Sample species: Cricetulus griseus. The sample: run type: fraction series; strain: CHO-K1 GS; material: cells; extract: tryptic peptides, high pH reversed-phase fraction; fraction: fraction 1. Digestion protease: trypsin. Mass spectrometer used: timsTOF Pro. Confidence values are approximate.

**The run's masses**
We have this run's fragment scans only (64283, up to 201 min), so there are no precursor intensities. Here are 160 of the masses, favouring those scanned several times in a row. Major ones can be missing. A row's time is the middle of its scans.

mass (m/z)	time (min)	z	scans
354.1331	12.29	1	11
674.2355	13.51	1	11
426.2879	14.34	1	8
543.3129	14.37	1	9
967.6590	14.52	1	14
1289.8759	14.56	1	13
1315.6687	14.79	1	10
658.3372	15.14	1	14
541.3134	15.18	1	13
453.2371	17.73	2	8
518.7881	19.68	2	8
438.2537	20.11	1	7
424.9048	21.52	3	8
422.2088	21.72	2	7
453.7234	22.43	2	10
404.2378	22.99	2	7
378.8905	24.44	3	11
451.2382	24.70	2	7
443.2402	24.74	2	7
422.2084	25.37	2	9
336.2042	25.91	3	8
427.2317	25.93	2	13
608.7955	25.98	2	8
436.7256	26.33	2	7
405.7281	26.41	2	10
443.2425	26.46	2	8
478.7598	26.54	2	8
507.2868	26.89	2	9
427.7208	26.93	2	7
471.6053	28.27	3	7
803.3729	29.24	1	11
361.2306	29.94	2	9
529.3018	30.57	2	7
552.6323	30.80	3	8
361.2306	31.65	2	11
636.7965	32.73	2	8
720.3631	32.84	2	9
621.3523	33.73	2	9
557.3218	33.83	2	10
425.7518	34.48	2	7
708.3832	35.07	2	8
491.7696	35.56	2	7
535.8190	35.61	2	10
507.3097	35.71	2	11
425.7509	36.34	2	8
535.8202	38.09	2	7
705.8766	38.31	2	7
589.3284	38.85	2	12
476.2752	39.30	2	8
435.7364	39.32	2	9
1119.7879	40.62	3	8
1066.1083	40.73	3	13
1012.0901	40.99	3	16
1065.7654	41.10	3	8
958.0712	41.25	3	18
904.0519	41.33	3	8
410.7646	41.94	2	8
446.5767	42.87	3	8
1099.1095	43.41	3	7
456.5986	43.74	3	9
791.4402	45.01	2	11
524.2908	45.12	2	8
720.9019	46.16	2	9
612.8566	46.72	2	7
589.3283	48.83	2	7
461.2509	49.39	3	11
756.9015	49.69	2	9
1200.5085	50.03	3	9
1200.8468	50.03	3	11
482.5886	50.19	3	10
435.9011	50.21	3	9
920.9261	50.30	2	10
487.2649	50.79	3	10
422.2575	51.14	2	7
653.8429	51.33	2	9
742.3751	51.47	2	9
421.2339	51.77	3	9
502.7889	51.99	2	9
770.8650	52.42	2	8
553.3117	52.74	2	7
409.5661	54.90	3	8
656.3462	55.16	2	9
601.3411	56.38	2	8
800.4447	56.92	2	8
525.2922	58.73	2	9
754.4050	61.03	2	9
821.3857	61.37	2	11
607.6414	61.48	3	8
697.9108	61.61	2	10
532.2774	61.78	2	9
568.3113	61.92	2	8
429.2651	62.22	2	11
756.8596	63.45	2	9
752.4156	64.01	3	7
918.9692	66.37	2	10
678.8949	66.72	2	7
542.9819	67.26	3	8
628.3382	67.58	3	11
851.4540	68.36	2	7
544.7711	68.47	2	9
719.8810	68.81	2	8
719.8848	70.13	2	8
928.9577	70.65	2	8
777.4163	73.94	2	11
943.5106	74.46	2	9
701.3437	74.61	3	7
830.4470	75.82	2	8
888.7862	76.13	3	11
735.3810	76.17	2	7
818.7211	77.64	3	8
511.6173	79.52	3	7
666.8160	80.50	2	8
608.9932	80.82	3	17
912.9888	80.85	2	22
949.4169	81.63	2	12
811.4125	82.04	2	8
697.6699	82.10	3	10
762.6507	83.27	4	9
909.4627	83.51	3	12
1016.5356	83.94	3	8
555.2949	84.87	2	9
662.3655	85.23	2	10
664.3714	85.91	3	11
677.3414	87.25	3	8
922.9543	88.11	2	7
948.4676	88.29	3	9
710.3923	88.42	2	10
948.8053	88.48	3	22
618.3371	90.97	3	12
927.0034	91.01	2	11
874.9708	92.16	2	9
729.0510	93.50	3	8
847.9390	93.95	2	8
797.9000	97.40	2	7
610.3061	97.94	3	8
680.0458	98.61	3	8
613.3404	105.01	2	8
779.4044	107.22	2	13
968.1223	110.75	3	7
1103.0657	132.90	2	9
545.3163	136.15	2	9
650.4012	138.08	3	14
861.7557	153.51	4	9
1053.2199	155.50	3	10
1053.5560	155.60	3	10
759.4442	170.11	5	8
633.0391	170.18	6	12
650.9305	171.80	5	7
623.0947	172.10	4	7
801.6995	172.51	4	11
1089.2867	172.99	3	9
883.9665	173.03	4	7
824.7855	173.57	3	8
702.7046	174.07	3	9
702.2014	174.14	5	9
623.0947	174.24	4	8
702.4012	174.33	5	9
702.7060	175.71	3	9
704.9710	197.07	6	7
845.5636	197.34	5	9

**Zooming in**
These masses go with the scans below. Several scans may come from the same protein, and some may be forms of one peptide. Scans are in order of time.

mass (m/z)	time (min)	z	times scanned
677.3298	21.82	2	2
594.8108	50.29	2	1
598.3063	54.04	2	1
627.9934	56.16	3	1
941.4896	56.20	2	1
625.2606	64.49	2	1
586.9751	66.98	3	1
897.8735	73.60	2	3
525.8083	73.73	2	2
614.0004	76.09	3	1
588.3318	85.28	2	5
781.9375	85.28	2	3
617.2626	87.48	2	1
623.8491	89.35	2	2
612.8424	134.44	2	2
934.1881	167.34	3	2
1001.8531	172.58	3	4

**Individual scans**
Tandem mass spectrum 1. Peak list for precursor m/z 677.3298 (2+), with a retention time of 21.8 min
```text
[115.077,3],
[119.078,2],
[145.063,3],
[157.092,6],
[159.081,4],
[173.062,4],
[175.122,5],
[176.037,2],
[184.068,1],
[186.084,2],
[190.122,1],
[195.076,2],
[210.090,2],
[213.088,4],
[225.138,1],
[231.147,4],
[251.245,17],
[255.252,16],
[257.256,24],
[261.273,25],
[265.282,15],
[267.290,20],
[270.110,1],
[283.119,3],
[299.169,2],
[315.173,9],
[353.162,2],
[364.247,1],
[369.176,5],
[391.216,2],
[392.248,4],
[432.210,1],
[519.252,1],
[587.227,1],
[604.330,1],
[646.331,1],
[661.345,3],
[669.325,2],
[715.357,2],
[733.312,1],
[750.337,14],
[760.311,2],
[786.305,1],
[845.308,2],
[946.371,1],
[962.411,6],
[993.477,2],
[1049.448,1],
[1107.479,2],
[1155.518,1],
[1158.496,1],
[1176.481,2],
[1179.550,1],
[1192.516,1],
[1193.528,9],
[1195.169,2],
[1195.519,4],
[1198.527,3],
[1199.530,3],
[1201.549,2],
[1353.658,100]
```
Peptide: (tmtpro)-SPDGSSTGADR
Estimated confidence: fairly confident
Source protein: Zinc phosphodiesterase ELAC protein 2 (Elac2, A0A8C2QNJ3)
Interpreted peaks: y1 (175.12) | a1 (364.25) | b1 (392.25) | y5 (519.25) | b3 (604.33) | b4 (661.35) | y8-NH3 (733.31) | y8 (750.34) | y10 (962.41) | b8 (993.48) | b10 (1179.55) | parent (1353.66)

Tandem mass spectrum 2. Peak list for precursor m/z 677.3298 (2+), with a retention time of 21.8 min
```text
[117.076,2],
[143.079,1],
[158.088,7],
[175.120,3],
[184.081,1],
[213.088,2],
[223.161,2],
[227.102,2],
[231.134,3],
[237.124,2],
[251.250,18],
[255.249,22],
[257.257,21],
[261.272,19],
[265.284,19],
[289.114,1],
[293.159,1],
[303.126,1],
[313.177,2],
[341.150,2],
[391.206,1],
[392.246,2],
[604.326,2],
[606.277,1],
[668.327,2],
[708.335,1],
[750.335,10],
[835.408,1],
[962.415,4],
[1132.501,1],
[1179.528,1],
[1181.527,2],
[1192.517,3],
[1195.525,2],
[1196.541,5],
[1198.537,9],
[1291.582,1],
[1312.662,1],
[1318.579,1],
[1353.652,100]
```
Same precursor as scan 1 and at about the same time. Shared peaks include scan 1's b1, b3, b10, y1, y8 and y10.
Peptide: (tmtpro)-SPDGSSTGADR
Estimated confidence: fairly confident
Source protein: Zinc phosphodiesterase ELAC protein 2 (Elac2, A0A8C2QNJ3)
Interpreted peaks: y1 (175.12) | b1 (392.25) | b3 (604.33) | y6 (606.28) | parent-H2O 2+ (668.33) | y8 (750.34) | b6 (835.41) | y10 (962.42) | b10 (1179.53) | parent (1353.65)

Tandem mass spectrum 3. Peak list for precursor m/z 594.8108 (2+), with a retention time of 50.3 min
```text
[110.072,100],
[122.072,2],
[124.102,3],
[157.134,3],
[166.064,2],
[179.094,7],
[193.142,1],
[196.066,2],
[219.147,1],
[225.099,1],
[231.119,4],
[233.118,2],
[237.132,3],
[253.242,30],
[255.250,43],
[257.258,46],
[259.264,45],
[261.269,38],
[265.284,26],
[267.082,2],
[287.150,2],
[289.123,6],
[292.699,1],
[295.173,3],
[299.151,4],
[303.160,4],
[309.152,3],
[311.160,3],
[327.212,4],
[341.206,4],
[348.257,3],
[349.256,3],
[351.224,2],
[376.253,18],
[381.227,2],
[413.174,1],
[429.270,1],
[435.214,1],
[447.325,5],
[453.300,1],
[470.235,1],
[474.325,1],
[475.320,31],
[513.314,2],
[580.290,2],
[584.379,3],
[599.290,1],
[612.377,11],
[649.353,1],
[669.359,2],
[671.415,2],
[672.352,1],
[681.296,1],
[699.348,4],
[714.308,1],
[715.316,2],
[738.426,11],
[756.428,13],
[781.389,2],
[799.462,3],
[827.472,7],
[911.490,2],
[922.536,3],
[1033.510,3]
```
Peptide: (tmtpro)-AVHSGALDD
Estimated confidence: fairly confident
Source protein: T-complex protein 1 subunit alpha (TCP1, P18279)
Interpreted peaks: imm. H (110.07) | b4-H2O 2+ (341.21) | a1 (348.26) | b1 (376.25) | a2 (447.33) | b2 (475.32) | a3 (584.38) | b3 (612.38) | y7 (714.31) | b5-H2O (738.43) | b5 (756.43) | b6 (827.47) | b7-H2O (922.54)

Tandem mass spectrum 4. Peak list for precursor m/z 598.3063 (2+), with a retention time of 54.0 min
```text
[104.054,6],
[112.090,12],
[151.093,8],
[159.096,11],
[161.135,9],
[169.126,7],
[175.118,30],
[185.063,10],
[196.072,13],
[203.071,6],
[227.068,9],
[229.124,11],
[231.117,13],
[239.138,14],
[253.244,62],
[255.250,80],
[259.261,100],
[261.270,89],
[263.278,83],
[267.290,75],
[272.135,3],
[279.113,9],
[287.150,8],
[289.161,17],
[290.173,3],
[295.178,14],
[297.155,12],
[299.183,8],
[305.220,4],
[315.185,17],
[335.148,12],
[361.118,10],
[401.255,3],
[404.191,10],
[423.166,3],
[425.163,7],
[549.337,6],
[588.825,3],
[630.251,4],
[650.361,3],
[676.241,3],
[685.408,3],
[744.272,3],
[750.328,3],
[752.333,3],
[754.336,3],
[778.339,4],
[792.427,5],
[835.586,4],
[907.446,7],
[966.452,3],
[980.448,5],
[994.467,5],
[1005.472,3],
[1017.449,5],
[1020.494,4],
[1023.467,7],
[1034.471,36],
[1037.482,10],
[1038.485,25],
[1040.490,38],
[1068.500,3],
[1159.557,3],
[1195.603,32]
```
Peptide: (tmtpro)-LMQDDNR
Estimated confidence: fairly confident
Source protein: Alpha-mannosidase (Man2a1, A0A8C2LPL6)
Interpreted peaks: imm. M (104.05) | y1 (175.12) | y2-NH3 (272.14) | y2 (289.16) | y3 (404.19) | b2 (549.34) | y5-NH3 (630.25) | b4 (792.43) | b5 (907.45) | parent (1195.60)

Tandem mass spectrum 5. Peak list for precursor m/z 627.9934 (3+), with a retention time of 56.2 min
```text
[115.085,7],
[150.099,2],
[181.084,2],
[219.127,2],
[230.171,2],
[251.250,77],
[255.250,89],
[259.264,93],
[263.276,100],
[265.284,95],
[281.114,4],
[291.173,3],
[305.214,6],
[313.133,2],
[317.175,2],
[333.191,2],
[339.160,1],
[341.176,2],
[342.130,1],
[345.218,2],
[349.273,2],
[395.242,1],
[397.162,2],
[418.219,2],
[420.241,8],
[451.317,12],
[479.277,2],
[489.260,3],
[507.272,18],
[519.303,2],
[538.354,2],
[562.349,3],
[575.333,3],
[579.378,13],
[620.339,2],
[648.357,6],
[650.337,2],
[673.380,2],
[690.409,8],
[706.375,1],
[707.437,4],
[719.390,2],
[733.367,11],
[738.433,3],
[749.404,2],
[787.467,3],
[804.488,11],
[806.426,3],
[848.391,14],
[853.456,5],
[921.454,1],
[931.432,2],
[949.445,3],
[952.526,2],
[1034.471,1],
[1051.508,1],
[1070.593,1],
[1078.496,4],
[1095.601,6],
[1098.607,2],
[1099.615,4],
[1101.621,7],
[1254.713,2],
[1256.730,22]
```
Peptide: (tmtpro)-DSPEDTEPQQK(tmtpro)
Estimated confidence: confident
Source protein: Zinc phosphodiesterase ELAC protein 2 (Elac2, A0A8C2QNJ3)
Interpreted peaks: tag ion (305.21) | b1 (420.24) | y1 (451.32) | a2 (479.28) | b2-H2O (489.26) | b2 (507.27) | y2-NH3 (562.35) | y2 (579.38) | y3-NH3 (690.41) | y3 (707.44) | b4 (733.37) | y4-NH3 (787.47) | y4 (804.49) | b5 (848.39) | b6-H2O (931.43) | b6 (949.45)

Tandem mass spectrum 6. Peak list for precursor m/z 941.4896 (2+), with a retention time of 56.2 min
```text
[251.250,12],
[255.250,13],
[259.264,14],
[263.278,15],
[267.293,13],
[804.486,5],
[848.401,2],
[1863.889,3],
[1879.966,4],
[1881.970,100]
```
Peptide: (tmtpro)-DSPEDTEPQQK(tmtpro)
Estimated confidence: tentative
Source protein: Zinc phosphodiesterase ELAC protein 2 (Elac2, A0A8C2QNJ3), if the peptide is right
Interpreted peaks: y4 (804.49) | b5 (848.40) | parent (1881.97)

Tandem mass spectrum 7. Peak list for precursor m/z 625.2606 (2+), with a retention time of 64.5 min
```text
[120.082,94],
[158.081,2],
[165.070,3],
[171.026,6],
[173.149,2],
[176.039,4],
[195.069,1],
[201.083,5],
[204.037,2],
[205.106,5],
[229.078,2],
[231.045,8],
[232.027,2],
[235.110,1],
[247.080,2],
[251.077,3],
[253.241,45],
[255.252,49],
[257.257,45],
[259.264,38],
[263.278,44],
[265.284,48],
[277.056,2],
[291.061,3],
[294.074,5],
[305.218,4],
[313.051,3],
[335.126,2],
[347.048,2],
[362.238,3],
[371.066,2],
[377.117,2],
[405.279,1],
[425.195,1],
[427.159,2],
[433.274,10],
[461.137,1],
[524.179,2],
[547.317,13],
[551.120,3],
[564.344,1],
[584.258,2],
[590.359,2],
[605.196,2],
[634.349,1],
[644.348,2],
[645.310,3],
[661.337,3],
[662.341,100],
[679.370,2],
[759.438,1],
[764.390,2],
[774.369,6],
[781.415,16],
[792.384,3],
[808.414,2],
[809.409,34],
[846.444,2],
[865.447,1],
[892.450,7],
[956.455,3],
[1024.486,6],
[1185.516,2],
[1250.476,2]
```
Peptide: (tmtpro)-GANDFM(ox)C(cam)D
Estimated confidence: confident
Source protein: T-complex protein 1 subunit alpha (TCP1, P18279)
Interpreted peaks: imm. F (120.08) | y2 (294.07) | b1 (362.24) | a2 (405.28) | b2 (433.27) | y4-CH4SO (524.18) | b3 (547.32) | a4 (634.35) | b4-NH3 (645.31) | b4 (662.34) | a5 (781.42) | b5-NH3 (792.38) | b5 (809.41) | b6-CH4SO (892.45) | b6 (956.46)

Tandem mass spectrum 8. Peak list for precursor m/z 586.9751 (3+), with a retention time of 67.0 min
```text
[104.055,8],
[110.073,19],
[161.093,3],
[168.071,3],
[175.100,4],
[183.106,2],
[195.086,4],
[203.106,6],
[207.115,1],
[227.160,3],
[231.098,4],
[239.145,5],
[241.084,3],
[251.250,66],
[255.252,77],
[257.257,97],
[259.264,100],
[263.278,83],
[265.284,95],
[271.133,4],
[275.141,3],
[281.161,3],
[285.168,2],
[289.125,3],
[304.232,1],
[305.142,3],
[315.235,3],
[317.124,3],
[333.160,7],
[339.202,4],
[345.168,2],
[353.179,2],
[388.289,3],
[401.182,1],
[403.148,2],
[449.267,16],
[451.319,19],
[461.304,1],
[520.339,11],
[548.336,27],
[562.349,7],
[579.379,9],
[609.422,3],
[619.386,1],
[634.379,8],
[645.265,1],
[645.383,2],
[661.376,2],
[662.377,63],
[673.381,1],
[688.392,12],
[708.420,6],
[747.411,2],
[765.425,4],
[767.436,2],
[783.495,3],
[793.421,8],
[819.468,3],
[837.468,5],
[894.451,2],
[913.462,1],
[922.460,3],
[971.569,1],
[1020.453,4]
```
Peptide: (tmtpro)-SGVNMEEEQK(tmtpro)
Estimated confidence: confident
Source protein: Alpha-mannosidase (Man2a1, A0A8C2LPL6)
Interpreted peaks: b2 (449.27) | y1 (451.32) | a3 (520.34) | b3 (548.34) | y2-NH3 (562.35) | y2 (579.38) | a4 (634.38) | b4 (662.38) | y3 (708.42) | a5 (765.43) | b5 (793.42) | y4 (837.47) | b6 (922.46)

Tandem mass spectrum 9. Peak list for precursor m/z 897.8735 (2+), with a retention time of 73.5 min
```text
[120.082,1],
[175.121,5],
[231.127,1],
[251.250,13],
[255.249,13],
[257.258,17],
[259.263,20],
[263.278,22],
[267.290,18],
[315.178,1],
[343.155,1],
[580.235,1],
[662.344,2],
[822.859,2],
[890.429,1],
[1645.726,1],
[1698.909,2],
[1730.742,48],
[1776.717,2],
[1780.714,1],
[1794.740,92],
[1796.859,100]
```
Peptide: (tmtpro)-GANDFMC(cam)DEM(ox)ER
Estimated confidence: leaning
Other candidates: (tmtpro)-GANDFM(ox)C(cam)DEMER (doubtful)
Source protein: T-complex protein 1 subunit alpha (TCP1, P18279)
Interpreted peaks (top candidate): imm. F (120.08) | y1 (175.12) | y4 (580.24) | b4 (662.34) | parent (1794.74)

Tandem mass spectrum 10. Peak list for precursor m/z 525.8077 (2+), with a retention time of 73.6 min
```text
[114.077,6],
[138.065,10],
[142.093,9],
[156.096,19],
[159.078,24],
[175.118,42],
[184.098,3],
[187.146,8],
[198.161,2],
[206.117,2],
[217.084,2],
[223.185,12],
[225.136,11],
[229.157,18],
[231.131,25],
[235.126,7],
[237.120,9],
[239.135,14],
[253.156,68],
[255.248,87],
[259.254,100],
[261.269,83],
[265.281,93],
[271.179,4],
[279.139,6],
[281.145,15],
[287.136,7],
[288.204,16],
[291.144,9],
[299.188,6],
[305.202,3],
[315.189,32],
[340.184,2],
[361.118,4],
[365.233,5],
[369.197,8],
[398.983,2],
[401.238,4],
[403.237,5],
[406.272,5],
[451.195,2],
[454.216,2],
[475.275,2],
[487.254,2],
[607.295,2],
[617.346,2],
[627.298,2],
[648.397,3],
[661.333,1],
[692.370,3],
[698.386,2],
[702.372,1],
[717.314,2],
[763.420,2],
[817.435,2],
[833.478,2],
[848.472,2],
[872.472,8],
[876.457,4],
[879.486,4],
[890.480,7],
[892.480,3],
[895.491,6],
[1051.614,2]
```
Peptide: none found

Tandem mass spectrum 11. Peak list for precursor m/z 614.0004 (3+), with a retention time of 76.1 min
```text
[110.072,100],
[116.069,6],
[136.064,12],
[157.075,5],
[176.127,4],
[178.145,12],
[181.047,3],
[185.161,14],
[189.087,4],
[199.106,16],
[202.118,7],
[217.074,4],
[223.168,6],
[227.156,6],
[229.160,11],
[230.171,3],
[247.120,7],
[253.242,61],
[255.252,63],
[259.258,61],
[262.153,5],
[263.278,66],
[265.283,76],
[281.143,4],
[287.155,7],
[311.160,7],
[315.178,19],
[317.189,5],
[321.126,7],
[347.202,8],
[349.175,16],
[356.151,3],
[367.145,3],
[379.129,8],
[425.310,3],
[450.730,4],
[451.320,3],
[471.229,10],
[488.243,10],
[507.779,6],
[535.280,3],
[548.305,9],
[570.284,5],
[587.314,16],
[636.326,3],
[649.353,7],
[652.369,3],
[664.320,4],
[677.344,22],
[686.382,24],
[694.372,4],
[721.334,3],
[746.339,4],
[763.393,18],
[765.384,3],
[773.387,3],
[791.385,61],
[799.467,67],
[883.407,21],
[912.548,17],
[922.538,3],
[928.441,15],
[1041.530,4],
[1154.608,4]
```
Peptide: (tmtpro)-ENENHILVVPESR
Estimated confidence: confident
Source protein: Cyclin-dependent kinase 11B (LOC118237656, A0A9J7F985)
Interpreted peaks: imm. H (110.07) | y2 (262.15) | ILVV internal (425.31) | y4 (488.24) | b2 (548.31) | y5-NH3 (570.28) | y5 (587.31) | a3 (649.35) | b3 (677.34) | y6 (686.38) | a4 (763.39) | b4-H2O (773.39) | b4 (791.39) | y7 (799.47) | y8 (912.55) | b5 (928.44) | b6 (1041.53) | b7 (1154.61)

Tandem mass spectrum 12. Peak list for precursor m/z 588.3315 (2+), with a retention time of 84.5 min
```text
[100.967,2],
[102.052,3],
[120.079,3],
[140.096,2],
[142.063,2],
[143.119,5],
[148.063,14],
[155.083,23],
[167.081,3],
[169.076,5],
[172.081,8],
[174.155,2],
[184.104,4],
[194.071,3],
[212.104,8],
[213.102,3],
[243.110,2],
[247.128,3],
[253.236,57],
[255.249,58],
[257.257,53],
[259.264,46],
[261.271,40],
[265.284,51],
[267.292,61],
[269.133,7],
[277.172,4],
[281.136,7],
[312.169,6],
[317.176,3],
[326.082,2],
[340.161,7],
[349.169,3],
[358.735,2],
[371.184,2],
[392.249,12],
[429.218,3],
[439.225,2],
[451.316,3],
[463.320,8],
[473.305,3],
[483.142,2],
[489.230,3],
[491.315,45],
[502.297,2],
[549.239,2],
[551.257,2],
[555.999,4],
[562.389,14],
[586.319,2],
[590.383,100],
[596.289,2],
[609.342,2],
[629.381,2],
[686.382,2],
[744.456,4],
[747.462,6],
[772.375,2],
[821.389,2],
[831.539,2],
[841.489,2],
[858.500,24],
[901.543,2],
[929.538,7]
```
Peptide: (tmtpro)-SVVPGGGAVE
Estimated confidence: confident
Source protein: T-complex protein 1 subunit alpha (TCP1, P18279)
Interpreted peaks: y1 (148.06) | PGG internal (212.10) | GGGA internal (243.11) | y2 (247.13) | PGGGA internal (340.16) | b1 (392.25) | a2 (463.32) | b2-H2O (473.31) | y6 (489.23) | b2 (491.32) | a3 (562.39) | b3 (590.38) | b5 (744.46) | b7 (858.50) | a8 (901.54) | b8 (929.54)

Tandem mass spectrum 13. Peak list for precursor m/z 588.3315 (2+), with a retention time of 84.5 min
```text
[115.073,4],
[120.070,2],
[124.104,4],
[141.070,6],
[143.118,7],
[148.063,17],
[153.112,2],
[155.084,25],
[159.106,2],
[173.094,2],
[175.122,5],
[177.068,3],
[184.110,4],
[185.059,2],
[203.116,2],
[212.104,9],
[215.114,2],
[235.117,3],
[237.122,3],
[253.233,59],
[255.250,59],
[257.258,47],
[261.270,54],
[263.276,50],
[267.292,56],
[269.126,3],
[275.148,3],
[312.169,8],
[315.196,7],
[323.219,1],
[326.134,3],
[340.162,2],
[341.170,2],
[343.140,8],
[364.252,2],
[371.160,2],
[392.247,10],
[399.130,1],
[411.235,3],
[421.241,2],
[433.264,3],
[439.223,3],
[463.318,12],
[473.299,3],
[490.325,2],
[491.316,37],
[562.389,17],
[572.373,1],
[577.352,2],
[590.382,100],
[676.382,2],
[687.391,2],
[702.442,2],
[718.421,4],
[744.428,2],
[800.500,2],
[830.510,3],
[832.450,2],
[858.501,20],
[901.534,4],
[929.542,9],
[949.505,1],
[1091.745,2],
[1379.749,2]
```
Same precursor as scan 12 and at about the same time. Shared peaks include scan 12's b1, b2, b3, b7, b8 and y1.
Peptide: (tmtpro)-SVVPGGGAVE
Estimated confidence: confident
Source protein: T-complex protein 1 subunit alpha (TCP1, P18279)
Interpreted peaks: y1 (148.06) | PGG internal (212.10) | PGGG internal (269.13) | PGGGA internal (340.16) | a1 (364.25) | b1 (392.25) | a2 (463.32) | b2-H2O (473.30) | b2 (491.32) | a3 (562.39) | b3-H2O (572.37) | b3 (590.38) | a7 (830.51) | b7 (858.50) | b8 (929.54)

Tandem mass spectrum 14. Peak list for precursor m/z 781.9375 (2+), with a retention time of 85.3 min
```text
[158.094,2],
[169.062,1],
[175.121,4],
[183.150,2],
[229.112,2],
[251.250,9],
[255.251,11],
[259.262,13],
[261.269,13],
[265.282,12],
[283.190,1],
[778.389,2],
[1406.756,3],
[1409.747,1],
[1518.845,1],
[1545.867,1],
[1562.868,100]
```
Peptide: (tmtpro)-EEGSALSTPIVR
Estimated confidence: tentative
Source protein: Zinc phosphodiesterase ELAC protein 2 (Elac2, A0A8C2QNJ3), if the peptide is right
Interpreted peaks: y1-NH3 (158.09) | y1 (175.12) | b5 (778.39) | parent (1562.87)

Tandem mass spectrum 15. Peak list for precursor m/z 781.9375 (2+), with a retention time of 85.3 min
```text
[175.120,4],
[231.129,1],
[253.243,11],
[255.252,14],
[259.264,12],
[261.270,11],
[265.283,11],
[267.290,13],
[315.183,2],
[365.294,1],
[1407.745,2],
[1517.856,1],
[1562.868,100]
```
Peptide: (tmtpro)-EEGSALSTPIVR
Estimated confidence: tentative
Source protein: Zinc phosphodiesterase ELAC protein 2 (Elac2, A0A8C2QNJ3), if the peptide is right
Interpreted peaks: y1 (175.12) | parent (1562.87)

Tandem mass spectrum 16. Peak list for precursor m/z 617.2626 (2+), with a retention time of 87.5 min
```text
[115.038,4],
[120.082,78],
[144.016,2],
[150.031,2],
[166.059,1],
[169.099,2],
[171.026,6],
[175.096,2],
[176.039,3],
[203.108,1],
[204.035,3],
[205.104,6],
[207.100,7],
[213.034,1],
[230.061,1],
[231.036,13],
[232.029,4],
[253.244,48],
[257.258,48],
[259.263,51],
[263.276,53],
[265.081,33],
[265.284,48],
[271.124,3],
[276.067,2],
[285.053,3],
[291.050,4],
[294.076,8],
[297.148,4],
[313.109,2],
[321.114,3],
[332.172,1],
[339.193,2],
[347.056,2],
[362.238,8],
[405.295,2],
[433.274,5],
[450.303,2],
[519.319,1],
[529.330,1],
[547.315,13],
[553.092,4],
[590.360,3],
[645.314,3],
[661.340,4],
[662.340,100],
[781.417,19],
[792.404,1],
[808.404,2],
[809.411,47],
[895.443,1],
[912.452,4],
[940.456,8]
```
Relative to scan 7, this peptide measures about 16.00 Da lighter. The peaks in common include that scan's b1, b2, b3, b4, b5 and y2. Shifted by that mass: that scan's b6 to 940.46.
Peptide: (tmtpro)-GANDFMC(cam)D
Estimated confidence: confident
Source protein: T-complex protein 1 subunit alpha (TCP1, P18279)
Interpreted peaks: imm. F (120.08) | y2-H2O (276.07) | y2 (294.08) | b1 (362.24) | b2 (433.27) | a3 (519.32) | b3 (547.32) | b4-NH3 (645.31) | b4 (662.34) | a5 (781.42) | b5 (809.41) | b6 (940.46)

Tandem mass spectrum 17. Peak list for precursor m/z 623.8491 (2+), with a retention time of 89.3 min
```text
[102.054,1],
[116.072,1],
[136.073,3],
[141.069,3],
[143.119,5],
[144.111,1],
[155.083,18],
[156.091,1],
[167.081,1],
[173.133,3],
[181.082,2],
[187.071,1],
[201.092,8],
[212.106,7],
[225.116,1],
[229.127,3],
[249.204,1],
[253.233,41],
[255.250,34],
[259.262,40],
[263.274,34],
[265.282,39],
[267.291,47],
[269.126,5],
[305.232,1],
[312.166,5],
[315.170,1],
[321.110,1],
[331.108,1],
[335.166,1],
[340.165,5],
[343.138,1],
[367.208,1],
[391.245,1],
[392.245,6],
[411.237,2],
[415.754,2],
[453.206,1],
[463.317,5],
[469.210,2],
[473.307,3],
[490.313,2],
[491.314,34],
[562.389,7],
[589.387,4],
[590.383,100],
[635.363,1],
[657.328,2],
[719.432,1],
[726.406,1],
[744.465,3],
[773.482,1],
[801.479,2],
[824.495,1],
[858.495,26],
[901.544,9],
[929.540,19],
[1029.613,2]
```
Against scan 12, the neutral mass is about 71.04 Da heavier. Recurring here: scan 12's b1, b2, b3, b5, b7 and b8.
Peptide: (tmtpro)-SVVPGGGAVEA
Estimated confidence: confident
Source protein: T-complex protein 1 subunit alpha (TCP1, P18279)
Interpreted peaks: imm. E (102.05) | PGGG internal (269.13) | b1 (392.25) | a2 (463.32) | b2-H2O (473.31) | b2 (491.31) | a3 (562.39) | b3 (590.38) | y8 (657.33) | b5 (744.47) | a6 (773.48) | b6 (801.48) | b7 (858.50) | a8 (901.54) | b8 (929.54)

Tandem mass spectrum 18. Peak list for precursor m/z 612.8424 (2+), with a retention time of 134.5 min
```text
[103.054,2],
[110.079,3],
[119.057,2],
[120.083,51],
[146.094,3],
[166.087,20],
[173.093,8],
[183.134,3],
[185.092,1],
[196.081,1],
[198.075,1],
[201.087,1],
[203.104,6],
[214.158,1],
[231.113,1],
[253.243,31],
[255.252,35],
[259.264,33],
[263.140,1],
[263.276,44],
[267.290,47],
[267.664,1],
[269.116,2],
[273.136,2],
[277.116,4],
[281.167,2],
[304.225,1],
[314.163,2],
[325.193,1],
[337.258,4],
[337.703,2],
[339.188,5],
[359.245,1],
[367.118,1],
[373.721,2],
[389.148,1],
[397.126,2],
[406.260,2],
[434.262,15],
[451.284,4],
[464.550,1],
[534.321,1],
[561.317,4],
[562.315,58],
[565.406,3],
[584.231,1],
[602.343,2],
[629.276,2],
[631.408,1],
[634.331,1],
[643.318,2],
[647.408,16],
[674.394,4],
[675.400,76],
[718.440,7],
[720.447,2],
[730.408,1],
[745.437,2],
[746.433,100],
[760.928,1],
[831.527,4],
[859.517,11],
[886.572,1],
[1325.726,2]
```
Peptide: (tmtpro)-EQLAIAEF
Estimated confidence: fairly confident
Source protein: T-complex protein 1 subunit alpha (TCP1, P18279)
Interpreted peaks: imm. F (120.08) | y1 (166.09) | AE-CO internal (173.09) | AE internal (201.09) | y2-H2O (277.12) | a1 (406.26) | b1 (434.26) | a2 (534.32) | b2 (562.32) | a3 (647.41) | b3 (675.40) | a4 (718.44) | b4 (746.43) | a5 (831.53) | b5 (859.52)

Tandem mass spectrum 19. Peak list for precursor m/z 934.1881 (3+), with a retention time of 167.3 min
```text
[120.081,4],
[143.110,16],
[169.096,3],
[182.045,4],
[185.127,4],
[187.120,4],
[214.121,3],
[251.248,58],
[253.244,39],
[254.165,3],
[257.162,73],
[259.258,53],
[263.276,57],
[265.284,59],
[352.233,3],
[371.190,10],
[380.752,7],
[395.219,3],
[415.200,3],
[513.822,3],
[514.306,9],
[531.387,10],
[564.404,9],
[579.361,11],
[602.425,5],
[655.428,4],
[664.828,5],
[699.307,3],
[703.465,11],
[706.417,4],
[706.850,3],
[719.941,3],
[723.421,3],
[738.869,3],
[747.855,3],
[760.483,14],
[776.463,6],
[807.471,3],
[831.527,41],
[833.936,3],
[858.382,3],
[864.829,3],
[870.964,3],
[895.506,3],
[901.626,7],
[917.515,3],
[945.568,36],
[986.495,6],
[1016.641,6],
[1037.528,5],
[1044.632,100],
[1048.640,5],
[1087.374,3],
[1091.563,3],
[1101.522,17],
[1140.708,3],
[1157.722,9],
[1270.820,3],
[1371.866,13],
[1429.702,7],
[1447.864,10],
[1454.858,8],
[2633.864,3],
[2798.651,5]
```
Peptide: (tmtpro)-ILATGANVILTTGGIDDM(ox)C(cam)LK(tmtpro)
Estimated confidence: confident
Source protein: T-complex protein 1 subunit alpha (TCP1, P18279)
Interpreted peaks: b2 (531.39) | y2 (564.40) | b3 (602.43) | y9 2+ (664.83) | b4 (703.47) | y10-NH3 2+ (706.85) | b5 (760.48) | y4-CH4SO (807.47) | b6 (831.53) | b7 (945.57) | y5 (986.50) | a8 (1016.64) | y6-CH4SO (1037.53) | b8 (1044.63) | y18-NH3 2+ (1091.56) | y6 (1101.52) | b9-NH3 (1140.71) | b9 (1157.72) | b10 (1270.82) | b11 (1371.87) | y10 (1429.70)

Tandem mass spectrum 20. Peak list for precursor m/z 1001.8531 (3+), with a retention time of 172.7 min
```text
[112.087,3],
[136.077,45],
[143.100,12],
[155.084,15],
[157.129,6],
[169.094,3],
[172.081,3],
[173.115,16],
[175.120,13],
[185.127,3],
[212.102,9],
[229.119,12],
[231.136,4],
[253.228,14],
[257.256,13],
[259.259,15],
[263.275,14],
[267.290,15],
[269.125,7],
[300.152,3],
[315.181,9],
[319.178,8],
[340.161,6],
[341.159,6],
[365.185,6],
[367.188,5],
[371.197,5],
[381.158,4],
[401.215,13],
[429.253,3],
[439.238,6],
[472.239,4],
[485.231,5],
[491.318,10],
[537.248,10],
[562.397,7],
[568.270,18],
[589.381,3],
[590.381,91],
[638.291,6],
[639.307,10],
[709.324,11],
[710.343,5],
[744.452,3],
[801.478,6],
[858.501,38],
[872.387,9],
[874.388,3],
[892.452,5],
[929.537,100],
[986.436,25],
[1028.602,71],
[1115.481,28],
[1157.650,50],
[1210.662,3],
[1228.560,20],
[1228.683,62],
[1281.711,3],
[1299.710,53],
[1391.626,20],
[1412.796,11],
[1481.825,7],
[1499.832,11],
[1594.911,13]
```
Against scan 17, this peptide measures about 1756.85 Da heavier. Recurring here: scan 17's b2, b3, b5, b6, b7 and b8.
Peptide: (tmtpro)-SVVPGGGAVEAALSIYLENYATSMGSR
Estimated confidence: confident
Source protein: T-complex protein 1 subunit alpha (TCP1, P18279)
Interpreted peaks: imm. R-NH3 (112.09) | imm. Y (136.08) | y1 (175.12) | AL internal (185.13) | PGG internal (212.10) | VE internal (229.12) | y5 2+ (269.13) | AVE internal (300.15) | y3 (319.18) | PGGGA internal (340.16) | b2 (491.32) | y5 (537.25) | a3 (562.40) | b3 (590.38) | y6 (638.29) | y7 (709.32) | b5 (744.45) | b6 (801.48) | b7 (858.50) | y8 (872.39) | b8 (929.54) | y9 (986.44) | b9 (1028.60) | y10 (1115.48) | b10 (1157.65) | b11-H2O (1210.66) | y11 (1228.56) | b11 (1228.68) | b12-H2O (1281.71) | b12 (1299.71) | y12 (1391.63) | b13 (1412.80) | b14-H2O (1481.83) | b14 (1499.83) | b15-H2O (1594.91)

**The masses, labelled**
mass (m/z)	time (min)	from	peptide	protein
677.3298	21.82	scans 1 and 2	(tmtpro)-SPDGSSTGADR	Elac2
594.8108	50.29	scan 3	(tmtpro)-AVHSGALDD	TCP1
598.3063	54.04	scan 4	(tmtpro)-LMQDDNR	Man2a1
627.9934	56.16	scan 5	(tmtpro)-DSPEDTEPQQK(tmtpro)	Elac2
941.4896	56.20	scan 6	(tmtpro)-DSPEDTEPQQK(tmtpro) (uncertain)	Elac2, if the peptide is right
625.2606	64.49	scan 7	(tmtpro)-GANDFM(ox)C(cam)D	TCP1
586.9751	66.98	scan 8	(tmtpro)-SGVNMEEEQK(tmtpro)	Man2a1
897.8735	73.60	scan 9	(tmtpro)-GANDFMC(cam)DEM(ox)ER (site uncertain)	TCP1
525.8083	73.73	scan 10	unknown	-
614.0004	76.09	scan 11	(tmtpro)-ENENHILVVPESR	Cyclin-dependent kinase 11B (A0A9J7F985)
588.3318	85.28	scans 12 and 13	(tmtpro)-SVVPGGGAVE	TCP1
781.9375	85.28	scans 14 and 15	(tmtpro)-EEGSALSTPIVR (uncertain)	Elac2, if the peptide is right
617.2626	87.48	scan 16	(tmtpro)-GANDFMC(cam)D	TCP1
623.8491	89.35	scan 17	(tmtpro)-SVVPGGGAVEA	TCP1
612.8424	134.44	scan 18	(tmtpro)-EQLAIAEF	TCP1
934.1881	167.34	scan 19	(tmtpro)-ILATGANVILTTGGIDDM(ox)C(cam)LK(tmtpro)	TCP1
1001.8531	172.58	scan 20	(tmtpro)-SVVPGGGAVEAALSIYLENYATSMGSR	TCP1

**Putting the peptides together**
- Scans 1, 2 and 5: 2 peptides of Zinc phosphodiesterase ELAC protein 2 (Elac2, A0A8C2QNJ3). These scans cover residues 223-233 and 803-813 of its 854 residues. Scans 6, 14 and 15 may belong here too.
- Scans 3, 7, 9, 12, 13, 16, 17, 18, 19 and 20: 8 peptides of T-complex protein 1 subunit alpha (TCP1, P18279). These scans cover residues 278-298, 379-390, 407-441 and 548-556 of its 556 residues.
- Scans 4 and 8: 2 peptides of Alpha-mannosidase (Man2a1, A0A8C2LPL6). These scans cover residues 958-964 and 988-997 of its 1147 residues.